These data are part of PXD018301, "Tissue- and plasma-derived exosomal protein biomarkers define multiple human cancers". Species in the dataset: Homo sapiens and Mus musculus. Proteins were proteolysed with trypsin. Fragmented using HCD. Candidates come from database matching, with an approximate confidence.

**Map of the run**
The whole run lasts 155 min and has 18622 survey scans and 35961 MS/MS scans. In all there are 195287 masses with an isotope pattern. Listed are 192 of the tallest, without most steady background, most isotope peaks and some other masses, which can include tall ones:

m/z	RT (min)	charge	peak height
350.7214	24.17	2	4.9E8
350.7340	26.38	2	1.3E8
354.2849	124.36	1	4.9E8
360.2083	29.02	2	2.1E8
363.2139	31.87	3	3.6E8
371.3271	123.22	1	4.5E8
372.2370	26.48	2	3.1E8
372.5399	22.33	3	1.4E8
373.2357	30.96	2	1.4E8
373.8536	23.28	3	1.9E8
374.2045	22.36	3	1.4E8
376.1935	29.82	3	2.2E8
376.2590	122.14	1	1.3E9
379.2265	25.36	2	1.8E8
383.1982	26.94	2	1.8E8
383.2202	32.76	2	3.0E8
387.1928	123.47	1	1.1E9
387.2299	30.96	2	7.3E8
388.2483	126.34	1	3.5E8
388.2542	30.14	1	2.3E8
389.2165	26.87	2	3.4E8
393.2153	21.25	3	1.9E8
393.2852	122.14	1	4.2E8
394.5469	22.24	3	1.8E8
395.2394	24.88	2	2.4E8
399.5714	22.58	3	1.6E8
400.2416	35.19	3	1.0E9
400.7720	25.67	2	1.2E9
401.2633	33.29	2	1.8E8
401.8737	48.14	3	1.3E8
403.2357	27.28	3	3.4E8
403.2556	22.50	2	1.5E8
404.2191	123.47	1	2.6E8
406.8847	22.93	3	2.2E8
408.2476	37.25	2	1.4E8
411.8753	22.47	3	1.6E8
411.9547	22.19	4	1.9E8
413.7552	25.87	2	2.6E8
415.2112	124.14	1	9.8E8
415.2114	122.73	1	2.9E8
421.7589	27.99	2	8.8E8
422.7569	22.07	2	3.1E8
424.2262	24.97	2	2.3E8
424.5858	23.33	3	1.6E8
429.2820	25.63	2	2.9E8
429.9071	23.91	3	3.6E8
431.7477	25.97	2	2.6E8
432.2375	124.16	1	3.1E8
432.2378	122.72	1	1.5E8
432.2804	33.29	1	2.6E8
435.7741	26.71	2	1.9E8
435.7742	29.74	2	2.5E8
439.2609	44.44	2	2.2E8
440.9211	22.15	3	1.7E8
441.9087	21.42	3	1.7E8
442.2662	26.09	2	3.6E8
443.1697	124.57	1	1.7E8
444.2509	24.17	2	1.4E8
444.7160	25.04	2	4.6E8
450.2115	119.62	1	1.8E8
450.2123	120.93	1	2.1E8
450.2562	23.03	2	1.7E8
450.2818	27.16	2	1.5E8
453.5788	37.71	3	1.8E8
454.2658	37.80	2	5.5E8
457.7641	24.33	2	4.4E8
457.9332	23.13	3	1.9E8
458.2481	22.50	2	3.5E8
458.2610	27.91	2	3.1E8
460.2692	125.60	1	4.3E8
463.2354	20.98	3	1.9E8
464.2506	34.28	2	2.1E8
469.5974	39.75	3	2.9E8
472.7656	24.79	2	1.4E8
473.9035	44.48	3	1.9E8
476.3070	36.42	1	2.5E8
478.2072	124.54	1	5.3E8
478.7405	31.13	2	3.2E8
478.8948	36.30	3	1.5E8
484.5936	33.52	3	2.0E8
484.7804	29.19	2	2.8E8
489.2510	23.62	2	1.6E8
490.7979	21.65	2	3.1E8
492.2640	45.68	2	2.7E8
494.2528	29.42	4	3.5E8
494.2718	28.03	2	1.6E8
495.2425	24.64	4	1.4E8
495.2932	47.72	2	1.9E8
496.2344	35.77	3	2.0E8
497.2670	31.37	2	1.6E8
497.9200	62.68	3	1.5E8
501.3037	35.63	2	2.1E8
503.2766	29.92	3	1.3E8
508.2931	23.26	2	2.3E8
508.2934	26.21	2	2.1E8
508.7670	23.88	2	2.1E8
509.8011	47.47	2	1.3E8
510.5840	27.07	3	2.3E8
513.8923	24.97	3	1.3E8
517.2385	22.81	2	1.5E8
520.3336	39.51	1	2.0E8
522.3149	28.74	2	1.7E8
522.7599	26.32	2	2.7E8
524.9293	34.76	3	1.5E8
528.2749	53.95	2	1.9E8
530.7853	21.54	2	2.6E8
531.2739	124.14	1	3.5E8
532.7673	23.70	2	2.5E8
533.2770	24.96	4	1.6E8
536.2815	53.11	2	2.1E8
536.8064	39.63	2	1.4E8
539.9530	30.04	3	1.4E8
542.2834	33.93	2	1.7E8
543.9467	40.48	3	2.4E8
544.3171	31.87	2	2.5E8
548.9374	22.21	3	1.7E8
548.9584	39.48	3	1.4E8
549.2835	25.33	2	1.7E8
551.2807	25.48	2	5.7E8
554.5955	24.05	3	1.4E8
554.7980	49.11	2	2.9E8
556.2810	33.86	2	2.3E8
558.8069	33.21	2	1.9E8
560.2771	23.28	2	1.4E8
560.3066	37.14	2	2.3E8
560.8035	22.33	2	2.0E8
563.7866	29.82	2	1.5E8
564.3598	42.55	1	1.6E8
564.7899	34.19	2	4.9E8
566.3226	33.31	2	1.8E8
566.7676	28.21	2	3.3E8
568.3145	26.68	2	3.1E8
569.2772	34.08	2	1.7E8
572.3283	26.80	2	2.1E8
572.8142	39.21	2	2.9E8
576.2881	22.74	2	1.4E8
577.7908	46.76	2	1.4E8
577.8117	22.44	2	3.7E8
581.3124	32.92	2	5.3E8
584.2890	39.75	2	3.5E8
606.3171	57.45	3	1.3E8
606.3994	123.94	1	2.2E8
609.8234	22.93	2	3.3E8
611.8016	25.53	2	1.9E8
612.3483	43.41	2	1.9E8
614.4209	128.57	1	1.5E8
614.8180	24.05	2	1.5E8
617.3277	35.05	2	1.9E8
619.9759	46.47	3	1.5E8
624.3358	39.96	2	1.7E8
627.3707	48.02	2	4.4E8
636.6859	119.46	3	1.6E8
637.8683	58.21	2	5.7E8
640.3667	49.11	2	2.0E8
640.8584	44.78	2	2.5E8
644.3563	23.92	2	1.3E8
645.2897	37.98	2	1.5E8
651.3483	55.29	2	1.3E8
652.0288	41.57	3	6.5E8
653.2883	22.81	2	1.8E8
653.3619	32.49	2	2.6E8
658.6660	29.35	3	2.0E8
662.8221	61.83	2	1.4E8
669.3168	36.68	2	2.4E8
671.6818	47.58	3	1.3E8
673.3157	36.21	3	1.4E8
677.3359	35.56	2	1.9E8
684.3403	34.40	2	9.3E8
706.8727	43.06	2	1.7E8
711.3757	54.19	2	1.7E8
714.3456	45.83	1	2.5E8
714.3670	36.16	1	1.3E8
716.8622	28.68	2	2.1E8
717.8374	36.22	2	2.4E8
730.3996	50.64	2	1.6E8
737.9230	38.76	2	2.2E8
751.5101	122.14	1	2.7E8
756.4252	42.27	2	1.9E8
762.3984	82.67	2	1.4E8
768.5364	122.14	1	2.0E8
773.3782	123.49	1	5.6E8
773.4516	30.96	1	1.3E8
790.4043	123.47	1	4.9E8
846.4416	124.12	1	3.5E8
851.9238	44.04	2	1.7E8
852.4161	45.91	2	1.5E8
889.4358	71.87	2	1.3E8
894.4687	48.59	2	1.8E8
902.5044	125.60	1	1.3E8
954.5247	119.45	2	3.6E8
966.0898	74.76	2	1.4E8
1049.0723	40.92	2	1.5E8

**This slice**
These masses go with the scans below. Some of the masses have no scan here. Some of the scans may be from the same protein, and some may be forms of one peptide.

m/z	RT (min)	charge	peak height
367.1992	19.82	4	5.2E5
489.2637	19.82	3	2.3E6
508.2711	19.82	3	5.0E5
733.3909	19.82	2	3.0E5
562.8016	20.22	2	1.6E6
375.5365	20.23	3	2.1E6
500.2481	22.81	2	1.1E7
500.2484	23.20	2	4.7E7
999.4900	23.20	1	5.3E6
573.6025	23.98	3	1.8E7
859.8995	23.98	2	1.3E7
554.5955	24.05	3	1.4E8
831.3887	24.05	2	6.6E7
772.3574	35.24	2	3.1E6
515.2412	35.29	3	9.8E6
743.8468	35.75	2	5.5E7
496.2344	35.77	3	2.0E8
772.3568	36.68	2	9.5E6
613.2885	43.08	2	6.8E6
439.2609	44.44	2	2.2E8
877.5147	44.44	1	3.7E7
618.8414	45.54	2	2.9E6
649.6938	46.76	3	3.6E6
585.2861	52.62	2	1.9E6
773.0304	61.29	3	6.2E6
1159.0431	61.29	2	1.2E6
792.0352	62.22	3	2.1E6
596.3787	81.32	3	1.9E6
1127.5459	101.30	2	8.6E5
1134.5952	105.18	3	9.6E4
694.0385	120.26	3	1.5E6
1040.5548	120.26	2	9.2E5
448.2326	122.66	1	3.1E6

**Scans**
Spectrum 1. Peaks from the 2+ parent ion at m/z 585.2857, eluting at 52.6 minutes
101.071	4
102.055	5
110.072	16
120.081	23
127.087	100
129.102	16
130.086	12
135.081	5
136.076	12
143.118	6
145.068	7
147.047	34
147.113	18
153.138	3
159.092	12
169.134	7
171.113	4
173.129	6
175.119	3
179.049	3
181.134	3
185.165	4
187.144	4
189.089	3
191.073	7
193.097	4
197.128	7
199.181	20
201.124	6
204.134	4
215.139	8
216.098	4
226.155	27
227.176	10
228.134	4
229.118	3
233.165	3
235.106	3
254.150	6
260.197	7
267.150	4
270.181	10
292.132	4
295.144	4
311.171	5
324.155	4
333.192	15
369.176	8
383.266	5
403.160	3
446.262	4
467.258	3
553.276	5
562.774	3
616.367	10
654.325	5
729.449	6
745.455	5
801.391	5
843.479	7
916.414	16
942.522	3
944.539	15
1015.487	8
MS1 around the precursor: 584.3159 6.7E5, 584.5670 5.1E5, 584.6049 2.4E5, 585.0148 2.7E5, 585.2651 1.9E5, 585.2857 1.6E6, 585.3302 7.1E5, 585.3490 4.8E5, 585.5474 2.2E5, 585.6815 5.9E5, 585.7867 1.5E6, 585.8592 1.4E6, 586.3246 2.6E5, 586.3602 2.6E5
Peptide: (cam)-PVDFTGYWK
Certainty: 85%
Not ruled out: anything else - 15%
Peak annotations:
127.087 a1
226.155 a2
120.081 imm. F
147.113 y1
129.102 y1-H2O
916.414 y7
333.192 y2
136.076 imm. Y
159.092 imm. W
130.086 y1-NH3
369.176 b3
1015.487 y8
254.150 b2
801.391 y6
654.325 y5
553.276 y4

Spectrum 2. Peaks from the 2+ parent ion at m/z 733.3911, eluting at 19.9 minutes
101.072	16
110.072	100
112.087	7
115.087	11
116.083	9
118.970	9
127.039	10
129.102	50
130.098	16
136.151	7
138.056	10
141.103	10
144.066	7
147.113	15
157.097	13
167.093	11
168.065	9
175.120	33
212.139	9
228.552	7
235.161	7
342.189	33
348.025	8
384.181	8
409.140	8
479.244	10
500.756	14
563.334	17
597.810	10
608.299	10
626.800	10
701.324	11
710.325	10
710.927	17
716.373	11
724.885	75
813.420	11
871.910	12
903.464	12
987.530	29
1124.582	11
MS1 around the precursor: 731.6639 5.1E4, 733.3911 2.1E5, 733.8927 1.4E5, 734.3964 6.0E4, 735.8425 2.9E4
Peptide: GQRHPQAGAPPPPR
Certainty: 90%
Not ruled out: none
Peak annotations:
110.072 imm. H
724.885 parent-NH3++
342.189 b3
175.120 y1
987.530 y10
563.334 y5
101.072 imm. Q
500.756 b10++
903.464 b9
1124.582 y11
597.810 b12++
479.244 b4
112.087 imm. R-NH3

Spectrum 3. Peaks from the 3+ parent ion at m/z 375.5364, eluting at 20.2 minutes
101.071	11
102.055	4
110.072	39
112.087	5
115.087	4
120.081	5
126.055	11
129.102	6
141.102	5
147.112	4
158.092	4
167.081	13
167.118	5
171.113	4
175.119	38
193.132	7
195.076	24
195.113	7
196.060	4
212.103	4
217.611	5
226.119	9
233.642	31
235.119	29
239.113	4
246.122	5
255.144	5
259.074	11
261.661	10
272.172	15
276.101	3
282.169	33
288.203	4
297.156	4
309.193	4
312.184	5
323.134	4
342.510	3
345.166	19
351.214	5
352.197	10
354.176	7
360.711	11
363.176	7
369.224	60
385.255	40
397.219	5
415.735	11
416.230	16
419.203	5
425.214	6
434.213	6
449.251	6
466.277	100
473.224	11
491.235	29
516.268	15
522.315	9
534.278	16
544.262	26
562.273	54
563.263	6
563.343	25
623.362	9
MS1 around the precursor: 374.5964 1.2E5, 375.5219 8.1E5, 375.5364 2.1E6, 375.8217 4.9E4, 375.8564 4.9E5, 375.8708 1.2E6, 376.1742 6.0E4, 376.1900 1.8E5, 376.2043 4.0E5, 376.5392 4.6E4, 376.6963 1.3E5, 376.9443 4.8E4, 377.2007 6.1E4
Peptide: HPQAGAPPPPR
Certainty: 99%
Not ruled out: none
Peak annotations:
466.277 y4
369.224 y3
562.273 b6
110.072 imm. H
175.119 y1
282.169 y5++
233.642 y4++
235.119 b2
491.235 b5
544.262 b6-H2O
345.166 b3-H2O
534.278 a6
272.172 y2
101.071 imm. Q
473.224 b5-H2O
352.197 y3-NH3
226.119 int(PQ)
195.113 int(PP)
354.176 int(PQAG)
363.176 b3
449.251 y4-NH3
425.214 int(PQAGA)
434.213 b4
246.122 b5++
255.144 y2-NH3
351.214 y3-H2O
112.087 imm. R-NH3
217.611 b4++
167.118 int(PP-CO)
297.156 int(PQA)
158.092 y1-NH3

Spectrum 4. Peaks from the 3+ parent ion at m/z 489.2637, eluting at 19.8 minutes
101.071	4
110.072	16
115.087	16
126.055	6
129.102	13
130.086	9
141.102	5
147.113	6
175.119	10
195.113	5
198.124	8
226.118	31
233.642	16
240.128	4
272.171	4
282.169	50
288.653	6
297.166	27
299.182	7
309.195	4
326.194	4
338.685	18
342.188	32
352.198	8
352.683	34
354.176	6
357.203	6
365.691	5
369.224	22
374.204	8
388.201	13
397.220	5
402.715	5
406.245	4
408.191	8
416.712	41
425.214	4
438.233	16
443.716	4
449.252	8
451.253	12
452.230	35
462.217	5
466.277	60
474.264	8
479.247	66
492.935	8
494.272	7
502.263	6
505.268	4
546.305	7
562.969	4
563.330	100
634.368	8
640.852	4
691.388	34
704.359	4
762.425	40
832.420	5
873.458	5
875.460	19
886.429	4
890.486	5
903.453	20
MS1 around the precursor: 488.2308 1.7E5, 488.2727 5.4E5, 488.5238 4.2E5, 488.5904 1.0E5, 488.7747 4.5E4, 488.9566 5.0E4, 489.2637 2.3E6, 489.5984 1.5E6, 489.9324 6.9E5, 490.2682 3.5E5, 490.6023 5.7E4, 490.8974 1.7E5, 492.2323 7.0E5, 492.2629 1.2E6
Same neutral mass as scan 2, in a different charge state and at about the same time. The peaks in common include scan 2's b3, b4, b9, y1 and y5.
Peptide: GQRHPQAGAPPPPR
Certainty: 99%
Not ruled out: none
Peak annotations:
563.330 y5
479.247 b4
466.277 y4
282.169 y5++
416.712 b8++
762.425 y8
452.230 b9++
691.388 y7
352.683 b6++
342.188 b3
226.118 int(PQ)
369.224 y3
903.453 b9
875.460 a9
233.642 y4++
110.072 imm. H
388.201 b7++
451.253 a4
175.119 y1
352.198 y3-NH3
198.124 int(PQ-CO)
449.252 y4-NH3
634.368 y6
546.305 y5-NH3
494.272 y10++
288.653 b5++
354.176 int(PQAG)
890.486 y9
462.217 b4-NH3
832.420 b8
195.113 int(PP)
873.458 y9-NH3
101.071 imm. Q
886.429 b9-NH3
443.716 b9-NH3++
425.214 int(PQAGA)
272.171 y2
640.852 y12++
704.359 b6
240.128 b4++

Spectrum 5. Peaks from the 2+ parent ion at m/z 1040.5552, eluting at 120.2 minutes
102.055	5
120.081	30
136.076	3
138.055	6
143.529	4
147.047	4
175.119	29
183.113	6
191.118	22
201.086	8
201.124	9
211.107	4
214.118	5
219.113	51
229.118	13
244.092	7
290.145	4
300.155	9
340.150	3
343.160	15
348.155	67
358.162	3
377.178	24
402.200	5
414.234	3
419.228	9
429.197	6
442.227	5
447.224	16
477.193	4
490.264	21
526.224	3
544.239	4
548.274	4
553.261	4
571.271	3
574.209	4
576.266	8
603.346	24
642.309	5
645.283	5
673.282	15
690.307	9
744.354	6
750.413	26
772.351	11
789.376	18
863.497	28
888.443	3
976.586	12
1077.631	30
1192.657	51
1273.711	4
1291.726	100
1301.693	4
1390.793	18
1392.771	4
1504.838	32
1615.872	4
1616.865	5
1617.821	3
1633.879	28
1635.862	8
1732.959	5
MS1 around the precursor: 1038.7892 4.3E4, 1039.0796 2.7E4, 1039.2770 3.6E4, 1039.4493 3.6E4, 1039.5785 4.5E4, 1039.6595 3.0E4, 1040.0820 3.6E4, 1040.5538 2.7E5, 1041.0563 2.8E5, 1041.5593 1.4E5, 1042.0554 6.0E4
Peptide: FAEVENVVDTILFLLSN(deam)R
Certainty: 99%
Not ruled out: none
Peak annotations:
1291.726 y11
348.155 b3
219.113 b2
1192.657 y10
1504.838 y13
1077.631 y9
120.081 imm. F
175.119 y1
863.497 y7
1633.879 y14
750.413 y6
603.346 y5
377.178 y3
191.118 a2
490.264 y4
1390.793 y12
789.376 b7
447.224 b4
673.282 b6-NH3
343.160 int(VEN)
229.118 int(EV)
976.586 y8
772.351 b7-NH3
300.155 int(AEV)
419.228 a4
690.307 b6
201.124 int(LS)
201.086 int(AE)
576.266 b5
244.092 int(EN)
429.197 int(AEVE)
183.113 int(LS-H2O)
1616.865 y14-NH3
1732.959 y15
442.227 int(VENV)
214.118 int(NV)
102.055 imm. E
1615.872 y14-H2O
548.274 a5
1273.711 y11-H2O
290.145 y2
211.107 int(EV-H2O)
358.162 int(EVE)
340.150 int(EVE-H2O)
888.443 b8

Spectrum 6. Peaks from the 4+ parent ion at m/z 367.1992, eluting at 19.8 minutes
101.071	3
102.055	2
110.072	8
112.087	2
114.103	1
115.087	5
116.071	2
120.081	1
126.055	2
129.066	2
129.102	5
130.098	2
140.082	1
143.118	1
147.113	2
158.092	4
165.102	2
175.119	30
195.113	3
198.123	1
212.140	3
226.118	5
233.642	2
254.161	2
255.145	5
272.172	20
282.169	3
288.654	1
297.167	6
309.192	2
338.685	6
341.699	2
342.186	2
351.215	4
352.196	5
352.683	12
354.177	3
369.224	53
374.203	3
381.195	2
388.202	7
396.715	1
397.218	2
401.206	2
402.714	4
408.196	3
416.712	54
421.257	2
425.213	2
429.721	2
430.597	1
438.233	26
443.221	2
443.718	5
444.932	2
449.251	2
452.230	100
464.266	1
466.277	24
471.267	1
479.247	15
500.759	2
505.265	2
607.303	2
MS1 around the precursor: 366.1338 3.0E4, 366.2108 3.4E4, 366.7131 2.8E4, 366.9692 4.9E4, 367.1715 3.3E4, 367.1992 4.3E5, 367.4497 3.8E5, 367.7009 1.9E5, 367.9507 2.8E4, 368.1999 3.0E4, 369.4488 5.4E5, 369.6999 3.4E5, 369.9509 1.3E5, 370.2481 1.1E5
Same neutral mass as scan 2, at another charge and at about the same time. Recurring here: that scan's b3, b4, b10++ and y1.
Peptide: GQRHPQAGAPPPPR
Certainty: 99%
Not ruled out: none
Peak annotations:
452.230 b9++
416.712 b8++
369.224 y3
175.119 y1
466.277 y4
272.172 y2
479.247 b4
352.683 b6++
110.072 imm. H
388.202 b7++
226.118 int(PQ)
443.718 b9-NH3++
352.196 y3-NH3
255.145 y2-NH3
351.215 y3-H2O
158.092 a2
408.196 b8-NH3++
354.177 int(PQAG)
101.071 imm. Q
282.169 y5++
195.113 int(PP)
233.642 y4++
112.087 imm. R-NH3
342.186 b3
425.213 int(PQAGA)
129.066 int(AG)
254.161 y2-H2O
500.759 b10++
443.221 b9-H2O++
449.251 y4-NH3
198.123 int(PQ-CO)
288.654 b5++

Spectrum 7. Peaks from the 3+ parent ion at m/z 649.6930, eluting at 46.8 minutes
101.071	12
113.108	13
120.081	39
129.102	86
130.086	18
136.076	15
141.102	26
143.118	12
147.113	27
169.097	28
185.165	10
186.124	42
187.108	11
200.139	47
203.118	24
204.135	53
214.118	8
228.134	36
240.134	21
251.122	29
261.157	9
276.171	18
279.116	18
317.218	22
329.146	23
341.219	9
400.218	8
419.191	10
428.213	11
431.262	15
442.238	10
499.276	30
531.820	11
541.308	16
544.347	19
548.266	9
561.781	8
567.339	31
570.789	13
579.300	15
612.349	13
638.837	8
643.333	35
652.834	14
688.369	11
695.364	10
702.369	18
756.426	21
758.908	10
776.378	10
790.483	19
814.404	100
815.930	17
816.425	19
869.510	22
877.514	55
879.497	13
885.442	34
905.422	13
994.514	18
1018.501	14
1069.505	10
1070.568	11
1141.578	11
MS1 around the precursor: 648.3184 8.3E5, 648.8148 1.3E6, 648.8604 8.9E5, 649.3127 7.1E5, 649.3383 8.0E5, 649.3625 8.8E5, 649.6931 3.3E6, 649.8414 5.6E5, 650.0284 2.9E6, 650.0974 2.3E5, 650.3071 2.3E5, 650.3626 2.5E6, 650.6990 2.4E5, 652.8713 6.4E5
Peptide: VRGEVASDAK(cam)SFVLNLGK
Certainty: 90%
Not ruled out: none
Peak annotations:
814.404 b8
129.102 y1-H2O
877.514 y8
204.135 y2
200.139 int(LN-CO)
186.124 y2-H2O
120.081 b2-NH3++
228.134 int(LN)
885.442 b9
567.339 y10++
147.113 y1
317.218 y3
816.425 b15++ isotope
544.347 y5
790.483 y7
702.369 b13++
130.086 y1-NH3
815.930 b15++
541.308 b5
431.262 y4
579.300 b11++
652.834 b12++
570.789 b11-NH3++
612.349 b6
531.820 y9++
1070.568 b10
187.108 y2-NH3
758.908 b14++
442.238 b4
341.219 int(LNL)

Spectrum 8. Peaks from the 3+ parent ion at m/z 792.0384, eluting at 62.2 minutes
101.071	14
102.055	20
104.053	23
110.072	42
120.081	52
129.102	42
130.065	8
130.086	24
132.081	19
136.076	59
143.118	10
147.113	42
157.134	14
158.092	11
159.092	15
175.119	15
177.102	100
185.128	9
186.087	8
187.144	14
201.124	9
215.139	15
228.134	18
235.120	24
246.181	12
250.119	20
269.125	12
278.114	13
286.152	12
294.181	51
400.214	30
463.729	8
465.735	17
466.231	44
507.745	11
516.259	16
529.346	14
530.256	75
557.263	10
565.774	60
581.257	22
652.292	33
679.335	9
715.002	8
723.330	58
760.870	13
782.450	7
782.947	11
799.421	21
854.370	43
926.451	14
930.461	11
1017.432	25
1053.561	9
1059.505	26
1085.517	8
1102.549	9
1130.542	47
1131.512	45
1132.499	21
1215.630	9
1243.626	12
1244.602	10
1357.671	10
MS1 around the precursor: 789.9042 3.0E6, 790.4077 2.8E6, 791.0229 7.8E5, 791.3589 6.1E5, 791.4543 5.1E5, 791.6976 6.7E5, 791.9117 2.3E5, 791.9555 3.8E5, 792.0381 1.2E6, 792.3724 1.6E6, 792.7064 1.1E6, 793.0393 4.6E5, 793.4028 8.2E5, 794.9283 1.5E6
Peptide: (cam)-FPNRLNMEAINYMAADGDFK
Certainty: 60%
Not ruled out: anything else - 40%
Peak annotations:
177.102 a1
530.256 b8++
565.774 b9++
136.076 imm. Y
723.330 y7
120.081 imm. F
294.181 y2
1130.542 b9
466.231 y4
854.370 y8
129.102 y1-H2O
147.113 y1
652.292 y6
400.214 b6++
1059.505 b8
1017.432 y9
130.086 y1-NH3
104.053 imm. M
581.257 y5
799.421 b6
250.119 int(NY-CO)
102.055 imm. E
228.134 int(LN)
465.735 b7++
157.134 int(AI-CO)
278.114 int(NY)
760.870 b12++
1243.626 b10
930.461 b7
557.263 b9-NH3++
1357.671 b11
185.128 int(AI)
1102.549 a9
679.335 b11++
1215.630 a10
1085.517 y19++

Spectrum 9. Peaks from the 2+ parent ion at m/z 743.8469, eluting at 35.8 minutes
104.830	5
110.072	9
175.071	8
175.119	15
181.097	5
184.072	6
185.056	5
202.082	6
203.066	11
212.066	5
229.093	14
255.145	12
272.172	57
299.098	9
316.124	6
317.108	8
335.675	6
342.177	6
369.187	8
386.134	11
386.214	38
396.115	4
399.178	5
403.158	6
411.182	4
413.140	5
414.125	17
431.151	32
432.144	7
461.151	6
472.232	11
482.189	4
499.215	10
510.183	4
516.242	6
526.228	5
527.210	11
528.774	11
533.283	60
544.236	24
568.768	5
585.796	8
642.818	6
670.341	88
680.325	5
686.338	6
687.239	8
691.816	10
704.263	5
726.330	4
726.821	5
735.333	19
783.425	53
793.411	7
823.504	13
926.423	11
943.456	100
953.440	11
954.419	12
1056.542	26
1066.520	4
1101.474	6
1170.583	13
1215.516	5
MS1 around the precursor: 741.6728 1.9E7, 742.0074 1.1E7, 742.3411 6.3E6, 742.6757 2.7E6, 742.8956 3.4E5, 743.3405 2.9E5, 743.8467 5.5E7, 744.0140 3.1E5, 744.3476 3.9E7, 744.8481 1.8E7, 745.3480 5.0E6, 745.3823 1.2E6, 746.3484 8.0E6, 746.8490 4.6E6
Peptide: DSNNLC(cam)LHFNPR
Certainty: 99%
Not ruled out: none
Peak annotations:
943.456 y7
670.341 y5
533.283 y4
272.172 y2
783.425 y6
386.214 y3
431.151 b4
1056.542 y8
544.236 b5
735.333 parent-NH3++
414.125 b4-NH3
175.119 y1
229.093 int(NN)
1170.583 y9
255.145 y2-NH3
527.210 b5-NH3
926.423 y7-NH3
528.774 y8++
203.066 b2
472.232 y7++
299.098 b3-H2O
110.072 imm. H
369.187 y3-NH3
317.108 b3
175.071 a2
687.239 b6-NH3
585.796 y9++
642.818 y10++
516.242 a5
342.177 int(NNL)
202.082 int(SN)
686.338 y11++
316.124 int(SNN)
403.158 a4
1101.474 b9
184.072 int(SN-H2O)
399.178 int(HFN)
185.056 b2-H2O
1215.516 b10
704.263 b6
413.140 b4-H2O
526.228 b5-H2O
411.182 int(C(cam)LH)

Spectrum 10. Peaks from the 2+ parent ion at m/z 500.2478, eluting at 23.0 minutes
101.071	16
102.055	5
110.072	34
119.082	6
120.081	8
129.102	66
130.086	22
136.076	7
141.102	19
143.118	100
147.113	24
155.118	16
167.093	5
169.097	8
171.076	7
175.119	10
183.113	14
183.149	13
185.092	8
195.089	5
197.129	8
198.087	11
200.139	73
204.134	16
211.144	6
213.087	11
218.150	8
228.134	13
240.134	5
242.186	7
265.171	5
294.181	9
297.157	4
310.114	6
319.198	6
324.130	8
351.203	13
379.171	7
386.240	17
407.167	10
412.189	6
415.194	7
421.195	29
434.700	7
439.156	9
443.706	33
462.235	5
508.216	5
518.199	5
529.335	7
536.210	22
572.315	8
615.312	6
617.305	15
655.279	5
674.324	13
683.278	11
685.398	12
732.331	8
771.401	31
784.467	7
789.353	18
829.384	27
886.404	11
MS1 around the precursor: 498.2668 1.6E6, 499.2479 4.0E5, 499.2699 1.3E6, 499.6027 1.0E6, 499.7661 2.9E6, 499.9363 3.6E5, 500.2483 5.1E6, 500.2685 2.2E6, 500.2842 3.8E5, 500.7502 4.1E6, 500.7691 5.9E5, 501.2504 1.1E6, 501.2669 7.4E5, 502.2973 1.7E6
Peptide: LPDGHE(cam)FK
Certainty: 45%
Not ruled out: LPDGH(cam)EFK - 25%; anything else - 30%
Peak annotations (first sequence):
129.102 y1-H2O
110.072 imm. H
443.706 y7++
147.113 y1
130.086 y1-NH3
789.353 y6
617.305 y4
674.324 y5
183.149 a2
886.404 y7
407.167 int(PDGH)
294.181 y2
120.081 imm. F
434.700 y7-H2O++
211.144 b2
310.114 int(DGH)
462.235 y3-H2O

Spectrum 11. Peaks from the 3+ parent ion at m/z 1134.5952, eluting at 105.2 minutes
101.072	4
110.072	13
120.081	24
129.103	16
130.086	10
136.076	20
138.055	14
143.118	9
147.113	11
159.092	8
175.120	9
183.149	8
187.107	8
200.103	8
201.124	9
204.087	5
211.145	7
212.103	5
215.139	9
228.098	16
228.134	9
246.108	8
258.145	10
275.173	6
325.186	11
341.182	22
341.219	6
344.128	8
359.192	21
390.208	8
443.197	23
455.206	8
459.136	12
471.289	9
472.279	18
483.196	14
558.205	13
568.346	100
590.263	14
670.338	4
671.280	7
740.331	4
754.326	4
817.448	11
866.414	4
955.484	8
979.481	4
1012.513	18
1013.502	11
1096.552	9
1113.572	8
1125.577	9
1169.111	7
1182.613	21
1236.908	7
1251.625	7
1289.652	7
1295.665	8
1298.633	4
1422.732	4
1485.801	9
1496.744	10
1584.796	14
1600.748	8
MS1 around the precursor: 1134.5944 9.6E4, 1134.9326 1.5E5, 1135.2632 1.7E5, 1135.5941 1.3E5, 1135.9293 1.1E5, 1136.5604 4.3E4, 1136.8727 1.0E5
Peptide: (cam)-STLITDGSSPINLFNTAFGLLGLGSDGQPPVQK
Certainty: 40%
Not ruled out: anything else - 60%
Peak annotations:
568.346 y5
120.081 imm. F
341.182 b3-H2O
359.192 b3
1182.613 y12
472.279 b4
1012.513 y10
129.103 y1-H2O
228.098 b2-H2O
147.113 y1
325.186 int(PIN)
258.145 y2-NH3
130.086 y1-NH3
228.134 int(IN)
471.289 y4
215.139 int(TL)
1125.577 y11
955.484 y9
246.108 b2
183.149 int(PI-CO)
211.145 int(PI)
341.219 int(INL)
275.173 y2
101.072 imm. Q
670.338 b6-H2O

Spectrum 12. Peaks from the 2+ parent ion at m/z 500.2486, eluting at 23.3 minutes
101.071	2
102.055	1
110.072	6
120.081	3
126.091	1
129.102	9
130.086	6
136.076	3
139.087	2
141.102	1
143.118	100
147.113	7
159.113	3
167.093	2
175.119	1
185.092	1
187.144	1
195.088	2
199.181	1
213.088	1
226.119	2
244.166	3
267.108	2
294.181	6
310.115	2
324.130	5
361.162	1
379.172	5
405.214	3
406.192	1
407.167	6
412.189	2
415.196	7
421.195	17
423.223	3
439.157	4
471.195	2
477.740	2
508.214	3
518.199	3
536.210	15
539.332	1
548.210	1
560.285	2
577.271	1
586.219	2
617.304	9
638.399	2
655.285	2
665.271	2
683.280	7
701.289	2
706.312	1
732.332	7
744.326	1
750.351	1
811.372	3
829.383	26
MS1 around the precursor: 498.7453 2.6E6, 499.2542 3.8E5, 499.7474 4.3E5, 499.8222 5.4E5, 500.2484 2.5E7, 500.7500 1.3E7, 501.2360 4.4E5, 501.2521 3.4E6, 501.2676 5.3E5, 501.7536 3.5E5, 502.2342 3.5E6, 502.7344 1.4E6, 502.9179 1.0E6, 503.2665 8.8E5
Peptide: (cam)-LPDGHEFK
Certainty: 90%
Not ruled out: none
Peak annotations:
143.118 a1
829.383 y7
536.210 int(PDGHE)
617.304 y5
129.102 y1-H2O
732.332 y6
147.113 y1
683.280 int(PDGHEF)
415.196 y7++
110.072 imm. H
294.181 y2
407.167 int(PDGH)
130.086 y1-NH3
324.130 int(GHE)
439.157 int(DGHE)
811.372 y7-H2O
120.081 imm. F
405.214 y3-H2O
423.223 y3
267.108 int(HE)
195.088 int(GH)
310.115 int(DGH)
167.093 int(GH-CO)
471.195 int(GHEF)
560.285 y4
213.088 int(PD)
185.092 int(PD-CO)
102.055 imm. E
577.271 b5
706.312 b6

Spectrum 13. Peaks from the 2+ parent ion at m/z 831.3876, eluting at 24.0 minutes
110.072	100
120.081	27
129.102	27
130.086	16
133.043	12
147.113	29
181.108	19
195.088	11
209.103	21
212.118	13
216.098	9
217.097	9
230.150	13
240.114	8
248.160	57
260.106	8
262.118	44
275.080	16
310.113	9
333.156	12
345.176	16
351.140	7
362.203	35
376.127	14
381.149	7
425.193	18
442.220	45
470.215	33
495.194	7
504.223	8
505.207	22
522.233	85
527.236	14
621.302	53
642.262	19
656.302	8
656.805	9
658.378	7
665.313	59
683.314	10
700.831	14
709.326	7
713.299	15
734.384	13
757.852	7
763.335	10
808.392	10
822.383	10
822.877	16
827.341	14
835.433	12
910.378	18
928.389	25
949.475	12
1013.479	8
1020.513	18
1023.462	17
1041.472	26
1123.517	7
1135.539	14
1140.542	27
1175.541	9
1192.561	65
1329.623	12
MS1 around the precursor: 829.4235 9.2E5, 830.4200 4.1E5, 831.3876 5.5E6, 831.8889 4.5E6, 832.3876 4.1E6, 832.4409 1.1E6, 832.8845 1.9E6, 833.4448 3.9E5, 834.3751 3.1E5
Peptide: FNAHGDANTIVC(cam)NTK
Certainty: 99%
Not ruled out: none
Peak annotations:
110.072 imm. H
522.233 y4
1192.561 y11
665.313 y12++
248.160 y2
621.302 y5
442.220 a4
262.118 b2
362.203 y3
470.215 b4
147.113 y1
1140.542 b11
129.102 y1-H2O
120.081 imm. F
1041.472 b10
928.389 b9
505.207 y4-NH3
209.103 int(AH)
642.262 b6
181.108 int(AH-CO)
910.378 b9-H2O
1020.513 y9
1023.462 b10-H2O
345.176 y3-NH3
130.086 y1-NH3
275.080 int(C(cam)N)
822.877 parent-NH3++
713.299 b7
700.831 y13++
827.341 b8
527.236 b5
376.127 int(C(cam)NT)
1135.539 y10
230.150 y2-H2O
734.384 y6
949.475 y8
333.156 b3
835.433 y7
1329.623 y12
133.043 imm. C(cam)
195.088 int(HG)
822.383 parent-H2O++
1175.541 y11-NH3
216.098 int(NT)
310.113 int(HGD)
656.805 y12-NH3++
260.106 int(VC(cam))
1013.479 a10
504.223 y4-H2O
656.302 y12-H2O++
381.149 int(AHGD)
757.852 y14++
1123.517 b11-NH3

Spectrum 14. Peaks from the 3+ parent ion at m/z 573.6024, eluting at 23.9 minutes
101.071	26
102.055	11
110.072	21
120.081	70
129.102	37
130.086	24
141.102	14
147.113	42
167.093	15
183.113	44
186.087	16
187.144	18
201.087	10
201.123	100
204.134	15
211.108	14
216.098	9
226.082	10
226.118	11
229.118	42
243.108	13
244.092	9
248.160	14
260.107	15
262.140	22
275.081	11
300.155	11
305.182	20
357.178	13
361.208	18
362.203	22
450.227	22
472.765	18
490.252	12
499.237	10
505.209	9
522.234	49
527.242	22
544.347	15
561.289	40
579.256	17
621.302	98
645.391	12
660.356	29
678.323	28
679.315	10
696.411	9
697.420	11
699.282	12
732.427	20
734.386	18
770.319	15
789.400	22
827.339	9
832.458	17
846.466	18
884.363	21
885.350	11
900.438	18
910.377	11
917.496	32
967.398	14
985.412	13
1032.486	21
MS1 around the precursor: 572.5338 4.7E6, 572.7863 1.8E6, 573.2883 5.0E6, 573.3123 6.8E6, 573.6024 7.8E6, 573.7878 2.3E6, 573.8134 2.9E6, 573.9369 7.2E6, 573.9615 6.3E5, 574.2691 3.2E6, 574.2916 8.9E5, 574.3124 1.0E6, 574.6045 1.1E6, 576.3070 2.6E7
Peptide: (cam)-FNAHGDANTIVC(cam)NTK
Certainty: 45%
Not ruled out: FNAH(cam)GDANTIVC(cam)NTK - 20%; FNAHGD(cam)ANTIVC(cam)NTK - 5%; anything else - 30%
Peak annotations (first sequence):
621.302 y5
120.081 imm. F
522.234 y4
147.113 y1
129.102 y1-H2O
130.086 y1-NH3
362.203 y3
884.363 b8
110.072 imm. H
734.386 y6
770.319 b7
967.398 b9-H2O
248.160 y2
985.412 b9
699.282 b6
244.092 int(GDA)
505.209 y4-NH3

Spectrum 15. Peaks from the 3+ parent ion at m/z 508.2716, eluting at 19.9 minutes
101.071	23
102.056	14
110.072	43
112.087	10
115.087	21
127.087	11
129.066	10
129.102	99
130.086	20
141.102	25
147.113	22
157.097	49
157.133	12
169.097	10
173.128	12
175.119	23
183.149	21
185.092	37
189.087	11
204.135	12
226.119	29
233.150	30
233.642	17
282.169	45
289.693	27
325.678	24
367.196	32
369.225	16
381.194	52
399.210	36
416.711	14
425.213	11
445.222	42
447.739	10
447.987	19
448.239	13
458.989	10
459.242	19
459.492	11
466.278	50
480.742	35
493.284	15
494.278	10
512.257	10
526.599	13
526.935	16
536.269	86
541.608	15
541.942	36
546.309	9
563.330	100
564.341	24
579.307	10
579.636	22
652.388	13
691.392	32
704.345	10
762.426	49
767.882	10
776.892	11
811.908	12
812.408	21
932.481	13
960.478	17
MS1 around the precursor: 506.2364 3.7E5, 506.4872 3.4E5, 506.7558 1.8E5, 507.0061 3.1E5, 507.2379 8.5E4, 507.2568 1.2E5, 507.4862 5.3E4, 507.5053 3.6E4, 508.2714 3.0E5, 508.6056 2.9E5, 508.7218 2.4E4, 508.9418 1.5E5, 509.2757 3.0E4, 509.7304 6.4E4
Against scan 4, this peptide measures about 57.02 Da heavier. Recurring here: that scan's y3, y4, y4++, y5, y5++, y7, y8 and y10++. Moved by the same mass, divided by the ion's charge: that scan's b3 to 399.210, b4 to 536.269, b6++ to 381.194, b7++ to 416.711, b8++ to 445.222.
Peptide: (cam)-GQRHPQAGAPPPPR
Certainty: 65%
Not ruled out: GQRH(cam)PQAGAPPPPR - 5%; anything else - 30%
Peak annotations (first sequence):
563.330 y5
536.269 b4
381.194 b6++
466.278 y4
762.426 y8
282.169 y5++
110.072 imm. H
445.222 b8++
399.210 b3
480.742 b9++
691.392 y7
226.119 int(PQ)
141.102 int(AP-CO)
175.119 y1
101.071 imm. Q
960.478 b9
233.642 y4++
369.225 y3
416.711 b7++
932.481 a9
425.213 int(PQAGA)
129.066 int(AG)
494.278 y10++
169.097 int(AP)
112.087 imm. R-NH3
546.309 y5-NH3

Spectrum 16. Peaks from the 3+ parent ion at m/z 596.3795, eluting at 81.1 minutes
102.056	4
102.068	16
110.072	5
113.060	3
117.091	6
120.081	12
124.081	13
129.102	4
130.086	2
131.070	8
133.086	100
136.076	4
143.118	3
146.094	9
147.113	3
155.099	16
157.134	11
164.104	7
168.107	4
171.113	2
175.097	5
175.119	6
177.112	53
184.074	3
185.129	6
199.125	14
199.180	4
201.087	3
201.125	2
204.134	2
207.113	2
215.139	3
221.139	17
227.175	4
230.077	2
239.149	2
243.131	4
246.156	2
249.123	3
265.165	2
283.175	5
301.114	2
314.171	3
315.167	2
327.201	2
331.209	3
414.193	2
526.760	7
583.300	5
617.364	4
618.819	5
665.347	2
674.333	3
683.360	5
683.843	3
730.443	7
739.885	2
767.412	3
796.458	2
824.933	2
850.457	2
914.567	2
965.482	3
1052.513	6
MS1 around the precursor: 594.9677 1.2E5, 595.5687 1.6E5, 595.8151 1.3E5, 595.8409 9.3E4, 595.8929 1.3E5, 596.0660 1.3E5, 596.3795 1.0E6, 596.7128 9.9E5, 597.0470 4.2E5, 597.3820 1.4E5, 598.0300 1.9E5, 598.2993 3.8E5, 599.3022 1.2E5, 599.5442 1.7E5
Peptide: unknown

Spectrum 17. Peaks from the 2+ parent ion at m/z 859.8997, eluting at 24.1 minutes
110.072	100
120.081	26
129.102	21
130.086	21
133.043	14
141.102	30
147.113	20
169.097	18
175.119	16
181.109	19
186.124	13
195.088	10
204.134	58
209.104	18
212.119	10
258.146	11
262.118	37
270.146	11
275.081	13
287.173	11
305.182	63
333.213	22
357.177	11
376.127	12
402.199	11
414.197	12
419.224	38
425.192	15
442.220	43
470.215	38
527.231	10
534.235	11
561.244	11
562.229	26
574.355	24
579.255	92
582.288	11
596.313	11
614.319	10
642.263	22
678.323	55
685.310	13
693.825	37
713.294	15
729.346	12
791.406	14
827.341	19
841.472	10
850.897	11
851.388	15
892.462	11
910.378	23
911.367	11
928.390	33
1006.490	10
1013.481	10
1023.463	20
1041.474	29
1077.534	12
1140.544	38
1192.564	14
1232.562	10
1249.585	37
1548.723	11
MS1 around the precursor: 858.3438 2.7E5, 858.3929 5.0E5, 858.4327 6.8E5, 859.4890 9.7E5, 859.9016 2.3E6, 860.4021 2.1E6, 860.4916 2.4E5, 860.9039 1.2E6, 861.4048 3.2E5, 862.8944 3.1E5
Peptide: unassigned

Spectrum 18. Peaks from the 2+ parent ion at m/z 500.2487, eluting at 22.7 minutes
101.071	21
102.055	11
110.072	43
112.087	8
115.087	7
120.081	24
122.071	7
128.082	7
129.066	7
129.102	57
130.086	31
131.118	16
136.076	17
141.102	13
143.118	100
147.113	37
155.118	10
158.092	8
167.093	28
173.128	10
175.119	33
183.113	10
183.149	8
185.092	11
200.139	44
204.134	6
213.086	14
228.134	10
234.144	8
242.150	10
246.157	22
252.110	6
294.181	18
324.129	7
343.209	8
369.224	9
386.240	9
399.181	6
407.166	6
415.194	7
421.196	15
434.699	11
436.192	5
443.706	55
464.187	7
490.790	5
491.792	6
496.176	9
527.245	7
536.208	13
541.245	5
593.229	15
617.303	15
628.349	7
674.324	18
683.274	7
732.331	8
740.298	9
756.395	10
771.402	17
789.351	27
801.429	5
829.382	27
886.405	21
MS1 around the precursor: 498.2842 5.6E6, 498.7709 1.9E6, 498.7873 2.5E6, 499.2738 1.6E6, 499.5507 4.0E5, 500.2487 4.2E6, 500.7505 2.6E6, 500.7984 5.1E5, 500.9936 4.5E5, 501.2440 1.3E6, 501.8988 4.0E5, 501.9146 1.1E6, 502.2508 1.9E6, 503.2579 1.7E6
Peptide: LPDGH(cam)EFK
Certainty: 50%
Not ruled out: LPDGHE(cam)FK - 20%; anything else - 30%
Peak annotations (first sequence):
129.102 y1-H2O
443.706 y7++
110.072 imm. H
147.113 y1
130.086 y1-NH3
789.351 y6
120.081 imm. F
886.405 y7
294.181 y2
674.324 y5
593.229 int(PDGH(cam)E)
617.303 y4
434.699 y7-H2O++
102.055 imm. E
740.298 int(PDGH(cam)EF)
496.176 int(DGH(cam)E)
183.149 a2
464.187 int(PDGH(cam))

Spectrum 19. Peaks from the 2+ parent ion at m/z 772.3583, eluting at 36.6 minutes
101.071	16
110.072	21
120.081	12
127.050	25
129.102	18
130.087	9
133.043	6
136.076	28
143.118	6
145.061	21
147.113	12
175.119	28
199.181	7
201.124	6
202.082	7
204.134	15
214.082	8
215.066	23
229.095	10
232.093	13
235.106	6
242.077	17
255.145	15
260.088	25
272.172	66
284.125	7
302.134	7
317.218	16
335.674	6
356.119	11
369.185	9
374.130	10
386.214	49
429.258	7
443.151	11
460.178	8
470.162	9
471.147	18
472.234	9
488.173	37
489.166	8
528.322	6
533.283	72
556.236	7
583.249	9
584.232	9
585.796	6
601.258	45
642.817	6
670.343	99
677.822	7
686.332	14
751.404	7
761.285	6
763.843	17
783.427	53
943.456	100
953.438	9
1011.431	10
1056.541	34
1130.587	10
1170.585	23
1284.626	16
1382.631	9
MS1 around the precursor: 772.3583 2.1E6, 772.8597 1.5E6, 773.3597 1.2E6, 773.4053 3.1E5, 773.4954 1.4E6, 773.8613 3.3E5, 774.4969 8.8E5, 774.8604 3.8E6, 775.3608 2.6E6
Relative to scan 9, this peptide measures about 57.02 Da heavier. Recurring here: scan 9's y6, y7, y7++, y8, y9, y9++, y10++ and y11++. Shifted by that mass: scan 9's b2 to 260.088, b3 to 374.130, b4 to 488.173, b5 to 601.258, b6 to 761.285.
Peptide: (cam)-DSNNLC(cam)LHFNPR
Certainty: 65%
Not ruled out: D(cam)SNNLC(cam)LHFNPR - 25%
Peak annotations (first sequence):
943.456 y7
670.343 y5
533.283 y4
272.172 y2
783.427 y6
386.214 y3
601.258 b5
488.173 b4
1056.541 y8
175.119 y1
260.088 b2
1170.585 y9
145.061 a1
110.072 imm. H
471.147 b4-NH3
763.843 parent-NH3++
242.077 b2-H2O
1284.626 y10
255.145 y2-NH3
686.332 y11++
232.093 a2
120.081 imm. F
356.119 b3-H2O
229.095 int(NN)
1011.431 b8
374.130 b3
584.232 b5-NH3
472.234 y7++
583.249 b5-H2O
369.185 y3-NH3
470.162 b4-H2O
460.178 a4
677.822 y11-NH3++
202.082 int(SN)
642.817 y10++
761.285 b6
585.796 y9++
133.043 imm. C(cam)

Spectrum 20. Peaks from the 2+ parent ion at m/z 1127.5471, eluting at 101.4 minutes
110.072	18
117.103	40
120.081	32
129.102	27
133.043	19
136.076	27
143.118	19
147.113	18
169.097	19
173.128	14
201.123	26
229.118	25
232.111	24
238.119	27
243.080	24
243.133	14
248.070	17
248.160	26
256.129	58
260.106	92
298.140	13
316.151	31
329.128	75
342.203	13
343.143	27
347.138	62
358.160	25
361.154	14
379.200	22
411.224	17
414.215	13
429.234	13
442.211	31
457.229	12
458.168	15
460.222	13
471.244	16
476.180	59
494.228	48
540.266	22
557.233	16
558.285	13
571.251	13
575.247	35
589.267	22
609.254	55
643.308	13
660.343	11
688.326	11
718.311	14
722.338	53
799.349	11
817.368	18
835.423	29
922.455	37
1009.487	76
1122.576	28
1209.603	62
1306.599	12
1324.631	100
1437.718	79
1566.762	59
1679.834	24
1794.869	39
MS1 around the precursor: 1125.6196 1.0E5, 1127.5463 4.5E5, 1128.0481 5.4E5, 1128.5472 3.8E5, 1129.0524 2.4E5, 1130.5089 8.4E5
Peptide: VC(cam)SIDLEIDSLSSLLDDMTK
Certainty: 99%
Not ruled out: none
Peak annotations:
1324.631 y12
260.106 b2
1437.718 y13
1009.487 y9
329.128 b3-H2O
347.138 b3
1209.603 y11
1566.762 y14
476.180 int(C(cam)SID)
609.254 y5
722.338 y6
494.228 y4
1794.869 y16
922.455 y8
575.247 b5
316.151 int(SID)
442.211 b4-H2O
835.423 y7
1122.576 y10
343.143 int(C(cam)SI-H2O)
129.102 y1-H2O
201.123 int(SI)
248.160 y2
358.160 int(DLE)
229.118 int(ID)
232.111 a2
1679.834 y15
379.200 y3
133.043 imm. C(cam)
147.113 y1
817.368 b7
248.070 int(C(cam)S)
557.233 b5-H2O
471.244 int(IDLE)
361.154 int(C(cam)SI)
173.128 int(SI-CO)
243.133 int(LE)
429.234 int(SIDL)
460.222 b4
298.140 int(SID-H2O)
342.203 int(IDL)
457.229 int(LLDD)

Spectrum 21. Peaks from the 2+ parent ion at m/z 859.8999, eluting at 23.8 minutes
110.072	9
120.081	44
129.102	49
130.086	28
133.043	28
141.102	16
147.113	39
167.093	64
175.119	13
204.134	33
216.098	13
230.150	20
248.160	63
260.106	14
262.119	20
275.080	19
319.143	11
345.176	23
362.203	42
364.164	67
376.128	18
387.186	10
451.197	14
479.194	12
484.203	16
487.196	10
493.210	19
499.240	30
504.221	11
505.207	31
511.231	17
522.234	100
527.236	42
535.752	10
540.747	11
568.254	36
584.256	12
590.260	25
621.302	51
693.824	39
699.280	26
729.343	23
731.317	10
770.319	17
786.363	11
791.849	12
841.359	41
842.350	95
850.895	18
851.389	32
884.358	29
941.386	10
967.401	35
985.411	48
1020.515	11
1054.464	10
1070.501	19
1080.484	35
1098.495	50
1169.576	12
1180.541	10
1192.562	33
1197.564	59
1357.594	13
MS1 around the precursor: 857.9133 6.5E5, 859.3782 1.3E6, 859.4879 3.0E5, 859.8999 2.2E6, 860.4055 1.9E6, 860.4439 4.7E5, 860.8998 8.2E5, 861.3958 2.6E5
Peptide: unidentified

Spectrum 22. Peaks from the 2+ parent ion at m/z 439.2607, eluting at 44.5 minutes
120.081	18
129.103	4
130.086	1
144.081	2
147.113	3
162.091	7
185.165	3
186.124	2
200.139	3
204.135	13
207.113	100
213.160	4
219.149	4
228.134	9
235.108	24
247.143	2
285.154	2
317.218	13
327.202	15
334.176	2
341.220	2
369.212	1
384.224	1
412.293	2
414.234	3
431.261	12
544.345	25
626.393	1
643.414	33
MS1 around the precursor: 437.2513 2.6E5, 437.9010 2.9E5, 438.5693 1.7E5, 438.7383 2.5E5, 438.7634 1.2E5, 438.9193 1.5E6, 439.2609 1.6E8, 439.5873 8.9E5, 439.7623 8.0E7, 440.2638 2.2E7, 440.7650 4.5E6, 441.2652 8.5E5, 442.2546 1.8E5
Against scan 7, this peptide measures about 1069.55 Da lighter. The peaks in common include that scan's y1, y2, y3, y4 and y5.
Peptide: SFVLNLGK
Certainty: 99%
Not ruled out: none
Peak annotations:
207.113 a2
643.414 y6
544.345 y5
235.108 b2
120.081 imm. F
327.202 int(VLN)
317.218 y3
204.135 y2
431.261 y4
228.134 int(LN)
213.160 int(VL)
219.149 int(FV-CO)
129.103 y1-H2O
185.165 int(VL-CO)
414.234 y4-NH3
147.113 y1
200.139 int(LN-CO)
334.176 b3
285.154 int(NLG)
341.220 int(LNL)
186.124 y2-H2O
247.143 int(FV)
130.086 y1-NH3
626.393 y6-NH3

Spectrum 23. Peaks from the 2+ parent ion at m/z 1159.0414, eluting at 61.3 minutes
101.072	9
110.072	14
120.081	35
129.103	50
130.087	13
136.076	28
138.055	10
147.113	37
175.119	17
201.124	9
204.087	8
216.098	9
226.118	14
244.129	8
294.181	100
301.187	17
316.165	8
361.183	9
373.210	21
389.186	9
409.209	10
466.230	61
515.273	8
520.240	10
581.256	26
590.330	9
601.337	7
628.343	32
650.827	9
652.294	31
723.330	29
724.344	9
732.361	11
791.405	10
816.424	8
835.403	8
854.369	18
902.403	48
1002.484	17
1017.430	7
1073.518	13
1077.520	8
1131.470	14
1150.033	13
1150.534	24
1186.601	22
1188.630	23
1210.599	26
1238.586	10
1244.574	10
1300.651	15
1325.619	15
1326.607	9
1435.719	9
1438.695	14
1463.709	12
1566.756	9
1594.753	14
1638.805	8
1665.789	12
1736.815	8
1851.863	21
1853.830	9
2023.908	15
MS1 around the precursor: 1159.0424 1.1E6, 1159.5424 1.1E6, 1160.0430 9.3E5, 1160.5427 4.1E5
Peptide: FPNRLNMEAINYMAADGDFK
Certainty: 99%
Not ruled out: none
Peak annotations:
294.181 y2
466.230 y4
129.103 y1-H2O
147.113 y1
120.081 imm. F
652.294 y6
723.330 y7
136.076 imm. Y
581.256 y5
1150.534 parent-NH3++
1186.601 b10
1851.863 b16
854.369 y8
1002.484 b8
2023.908 b18
1300.651 b11
1131.470 y10
1594.753 b13
1073.518 b9
130.087 y1-NH3
1150.033 parent-H2O++
1463.709 b12
1665.789 b14
732.361 b12++
409.209 y3
1244.574 y11
1566.756 a13
1435.719 a12
650.827 b11++
515.273 b4
1736.815 b15
1017.430 y9

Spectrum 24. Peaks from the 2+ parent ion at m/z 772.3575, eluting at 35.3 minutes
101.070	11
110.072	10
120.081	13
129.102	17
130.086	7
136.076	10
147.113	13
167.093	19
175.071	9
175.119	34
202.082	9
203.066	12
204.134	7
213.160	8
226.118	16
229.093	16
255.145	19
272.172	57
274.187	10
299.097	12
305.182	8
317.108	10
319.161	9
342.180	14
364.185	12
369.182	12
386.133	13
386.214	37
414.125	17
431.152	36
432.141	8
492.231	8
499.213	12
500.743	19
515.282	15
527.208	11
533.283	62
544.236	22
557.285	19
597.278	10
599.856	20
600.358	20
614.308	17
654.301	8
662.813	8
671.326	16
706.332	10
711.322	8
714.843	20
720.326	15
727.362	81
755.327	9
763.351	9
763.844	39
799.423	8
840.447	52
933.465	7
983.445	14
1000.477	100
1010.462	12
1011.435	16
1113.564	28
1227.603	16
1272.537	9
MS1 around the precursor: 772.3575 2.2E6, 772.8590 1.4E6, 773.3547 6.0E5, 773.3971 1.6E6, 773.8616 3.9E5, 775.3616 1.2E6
Compared with scan 9, the neutral mass is about 57.02 Da heavier. Recurring here: scan 9's b2, b3, b4, b5, y1, y2, y3 and y4. Moved by the same mass, divided by the ion's charge: scan 9's b10 to 1272.537, y5 to 727.362, y6 to 840.447, y7 to 1000.477, y7++ to 500.743.
Peptide: DSNNLC(cam)LH(cam)FNPR
Certainty: 90%
Not ruled out: none
Peak annotations:
1000.477 y7
727.362 y5
533.283 y4
272.172 y2
840.447 y6
763.844 parent-NH3++
386.214 y3
431.152 b4
175.119 y1
1113.564 y8
544.236 b5
714.843 y11++
557.285 y8++
500.743 y7++
255.145 y2-NH3
414.125 b4-NH3
614.308 y9++
671.326 y10++
1011.435 b8
229.093 int(NN)
1227.603 y9
983.445 y7-NH3
120.081 imm. F
299.097 b3-H2O
203.066 b2
527.208 b5-NH3
317.108 b3
110.072 imm. H
706.332 y11-NH3++
763.351 parent-H2O++
175.071 a2
1272.537 b10
202.082 int(SN)
662.813 y10-NH3++
492.231 y7-NH3++

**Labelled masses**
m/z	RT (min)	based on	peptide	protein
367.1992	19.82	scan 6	GQRHPQAGAPPPPR	Vps37b
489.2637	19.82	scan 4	GQRHPQAGAPPPPR	Vps37b
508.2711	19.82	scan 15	(cam)-GQRHPQAGAPPPPR (uncertain)	Vps37b, if the peptide is right
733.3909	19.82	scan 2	GQRHPQAGAPPPPR	Vps37b
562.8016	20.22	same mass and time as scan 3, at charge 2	HPQAGAPPPPR	Vps37b
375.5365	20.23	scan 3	HPQAGAPPPPR	Vps37b
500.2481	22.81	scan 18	LPDGH(cam)EFK (uncertain)	Lgals1, if the peptide is right
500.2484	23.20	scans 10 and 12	(cam)-LPDGHEFK	Lgals1
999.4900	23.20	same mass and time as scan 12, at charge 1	(cam)-LPDGHEFK	Lgals1
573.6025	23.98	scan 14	(cam)-FNAHGDANTIVC(cam)NTK (only a guess)	Lgals1, if the peptide is right
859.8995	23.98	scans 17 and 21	no label	-
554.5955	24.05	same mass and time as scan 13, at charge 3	FNAHGDANTIVC(cam)NTK	Lgals1
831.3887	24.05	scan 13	FNAHGDANTIVC(cam)NTK	Lgals1
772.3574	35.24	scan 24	DSNNLC(cam)LH(cam)FNPR	Lgals1
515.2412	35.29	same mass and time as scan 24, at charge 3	DSNNLC(cam)LH(cam)FNPR	Lgals1
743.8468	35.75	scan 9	DSNNLC(cam)LHFNPR	Lgals1
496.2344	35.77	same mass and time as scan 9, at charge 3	DSNNLC(cam)LHFNPR	Lgals1
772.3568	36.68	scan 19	(cam)-DSNNLC(cam)LHFNPR (site uncertain)	Lgals1
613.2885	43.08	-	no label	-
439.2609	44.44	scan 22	SFVLNLGK	Lgals1
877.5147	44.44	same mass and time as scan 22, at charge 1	SFVLNLGK	Lgals1
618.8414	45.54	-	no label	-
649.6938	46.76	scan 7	VRGEVASDAK(cam)SFVLNLGK	Lgals1
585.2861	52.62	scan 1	(cam)-PVDFTGYWK	RBP1
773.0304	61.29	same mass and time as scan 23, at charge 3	FPNRLNMEAINYMAADGDFK	Lgals1
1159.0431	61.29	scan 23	FPNRLNMEAINYMAADGDFK	Lgals1
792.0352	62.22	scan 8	(cam)-FPNRLNMEAINYMAADGDFK (uncertain)	Lgals1, if the peptide is right
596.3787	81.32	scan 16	no label	-
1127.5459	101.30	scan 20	VC(cam)SIDLEIDSLSSLLDDMTK	Zyx
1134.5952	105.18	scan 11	(cam)-STLITDGSSPINLFNTAFGLLGLGSDGQPPVQK (only a guess)	Mvp, if the peptide is right
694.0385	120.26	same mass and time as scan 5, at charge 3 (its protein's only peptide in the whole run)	FAEVENVVDTILFLLSN(deam)R	Dcxr (rests on one peptide)
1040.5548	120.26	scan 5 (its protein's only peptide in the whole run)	FAEVENVVDTILFLLSN(deam)R	Dcxr (rests on one peptide)
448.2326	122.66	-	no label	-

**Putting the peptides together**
- Scans 2, 3, 4 and 6: 2 peptides of Vacuolar protein sorting-associated protein 37B (Vps37b, Q8R0J7). These scans cover residues 166-179 of its 285 residues. Scan 15 may belong here too.
- Scans 7, 9, 12, 13, 19, 22, 23 and 24: 6 peptides of Galectin-1 (Lgals1, P16045). These scans cover residues 20-64 and 101-128 of its 135 residues. Scans 8, 10, 14 and 18 may belong here too.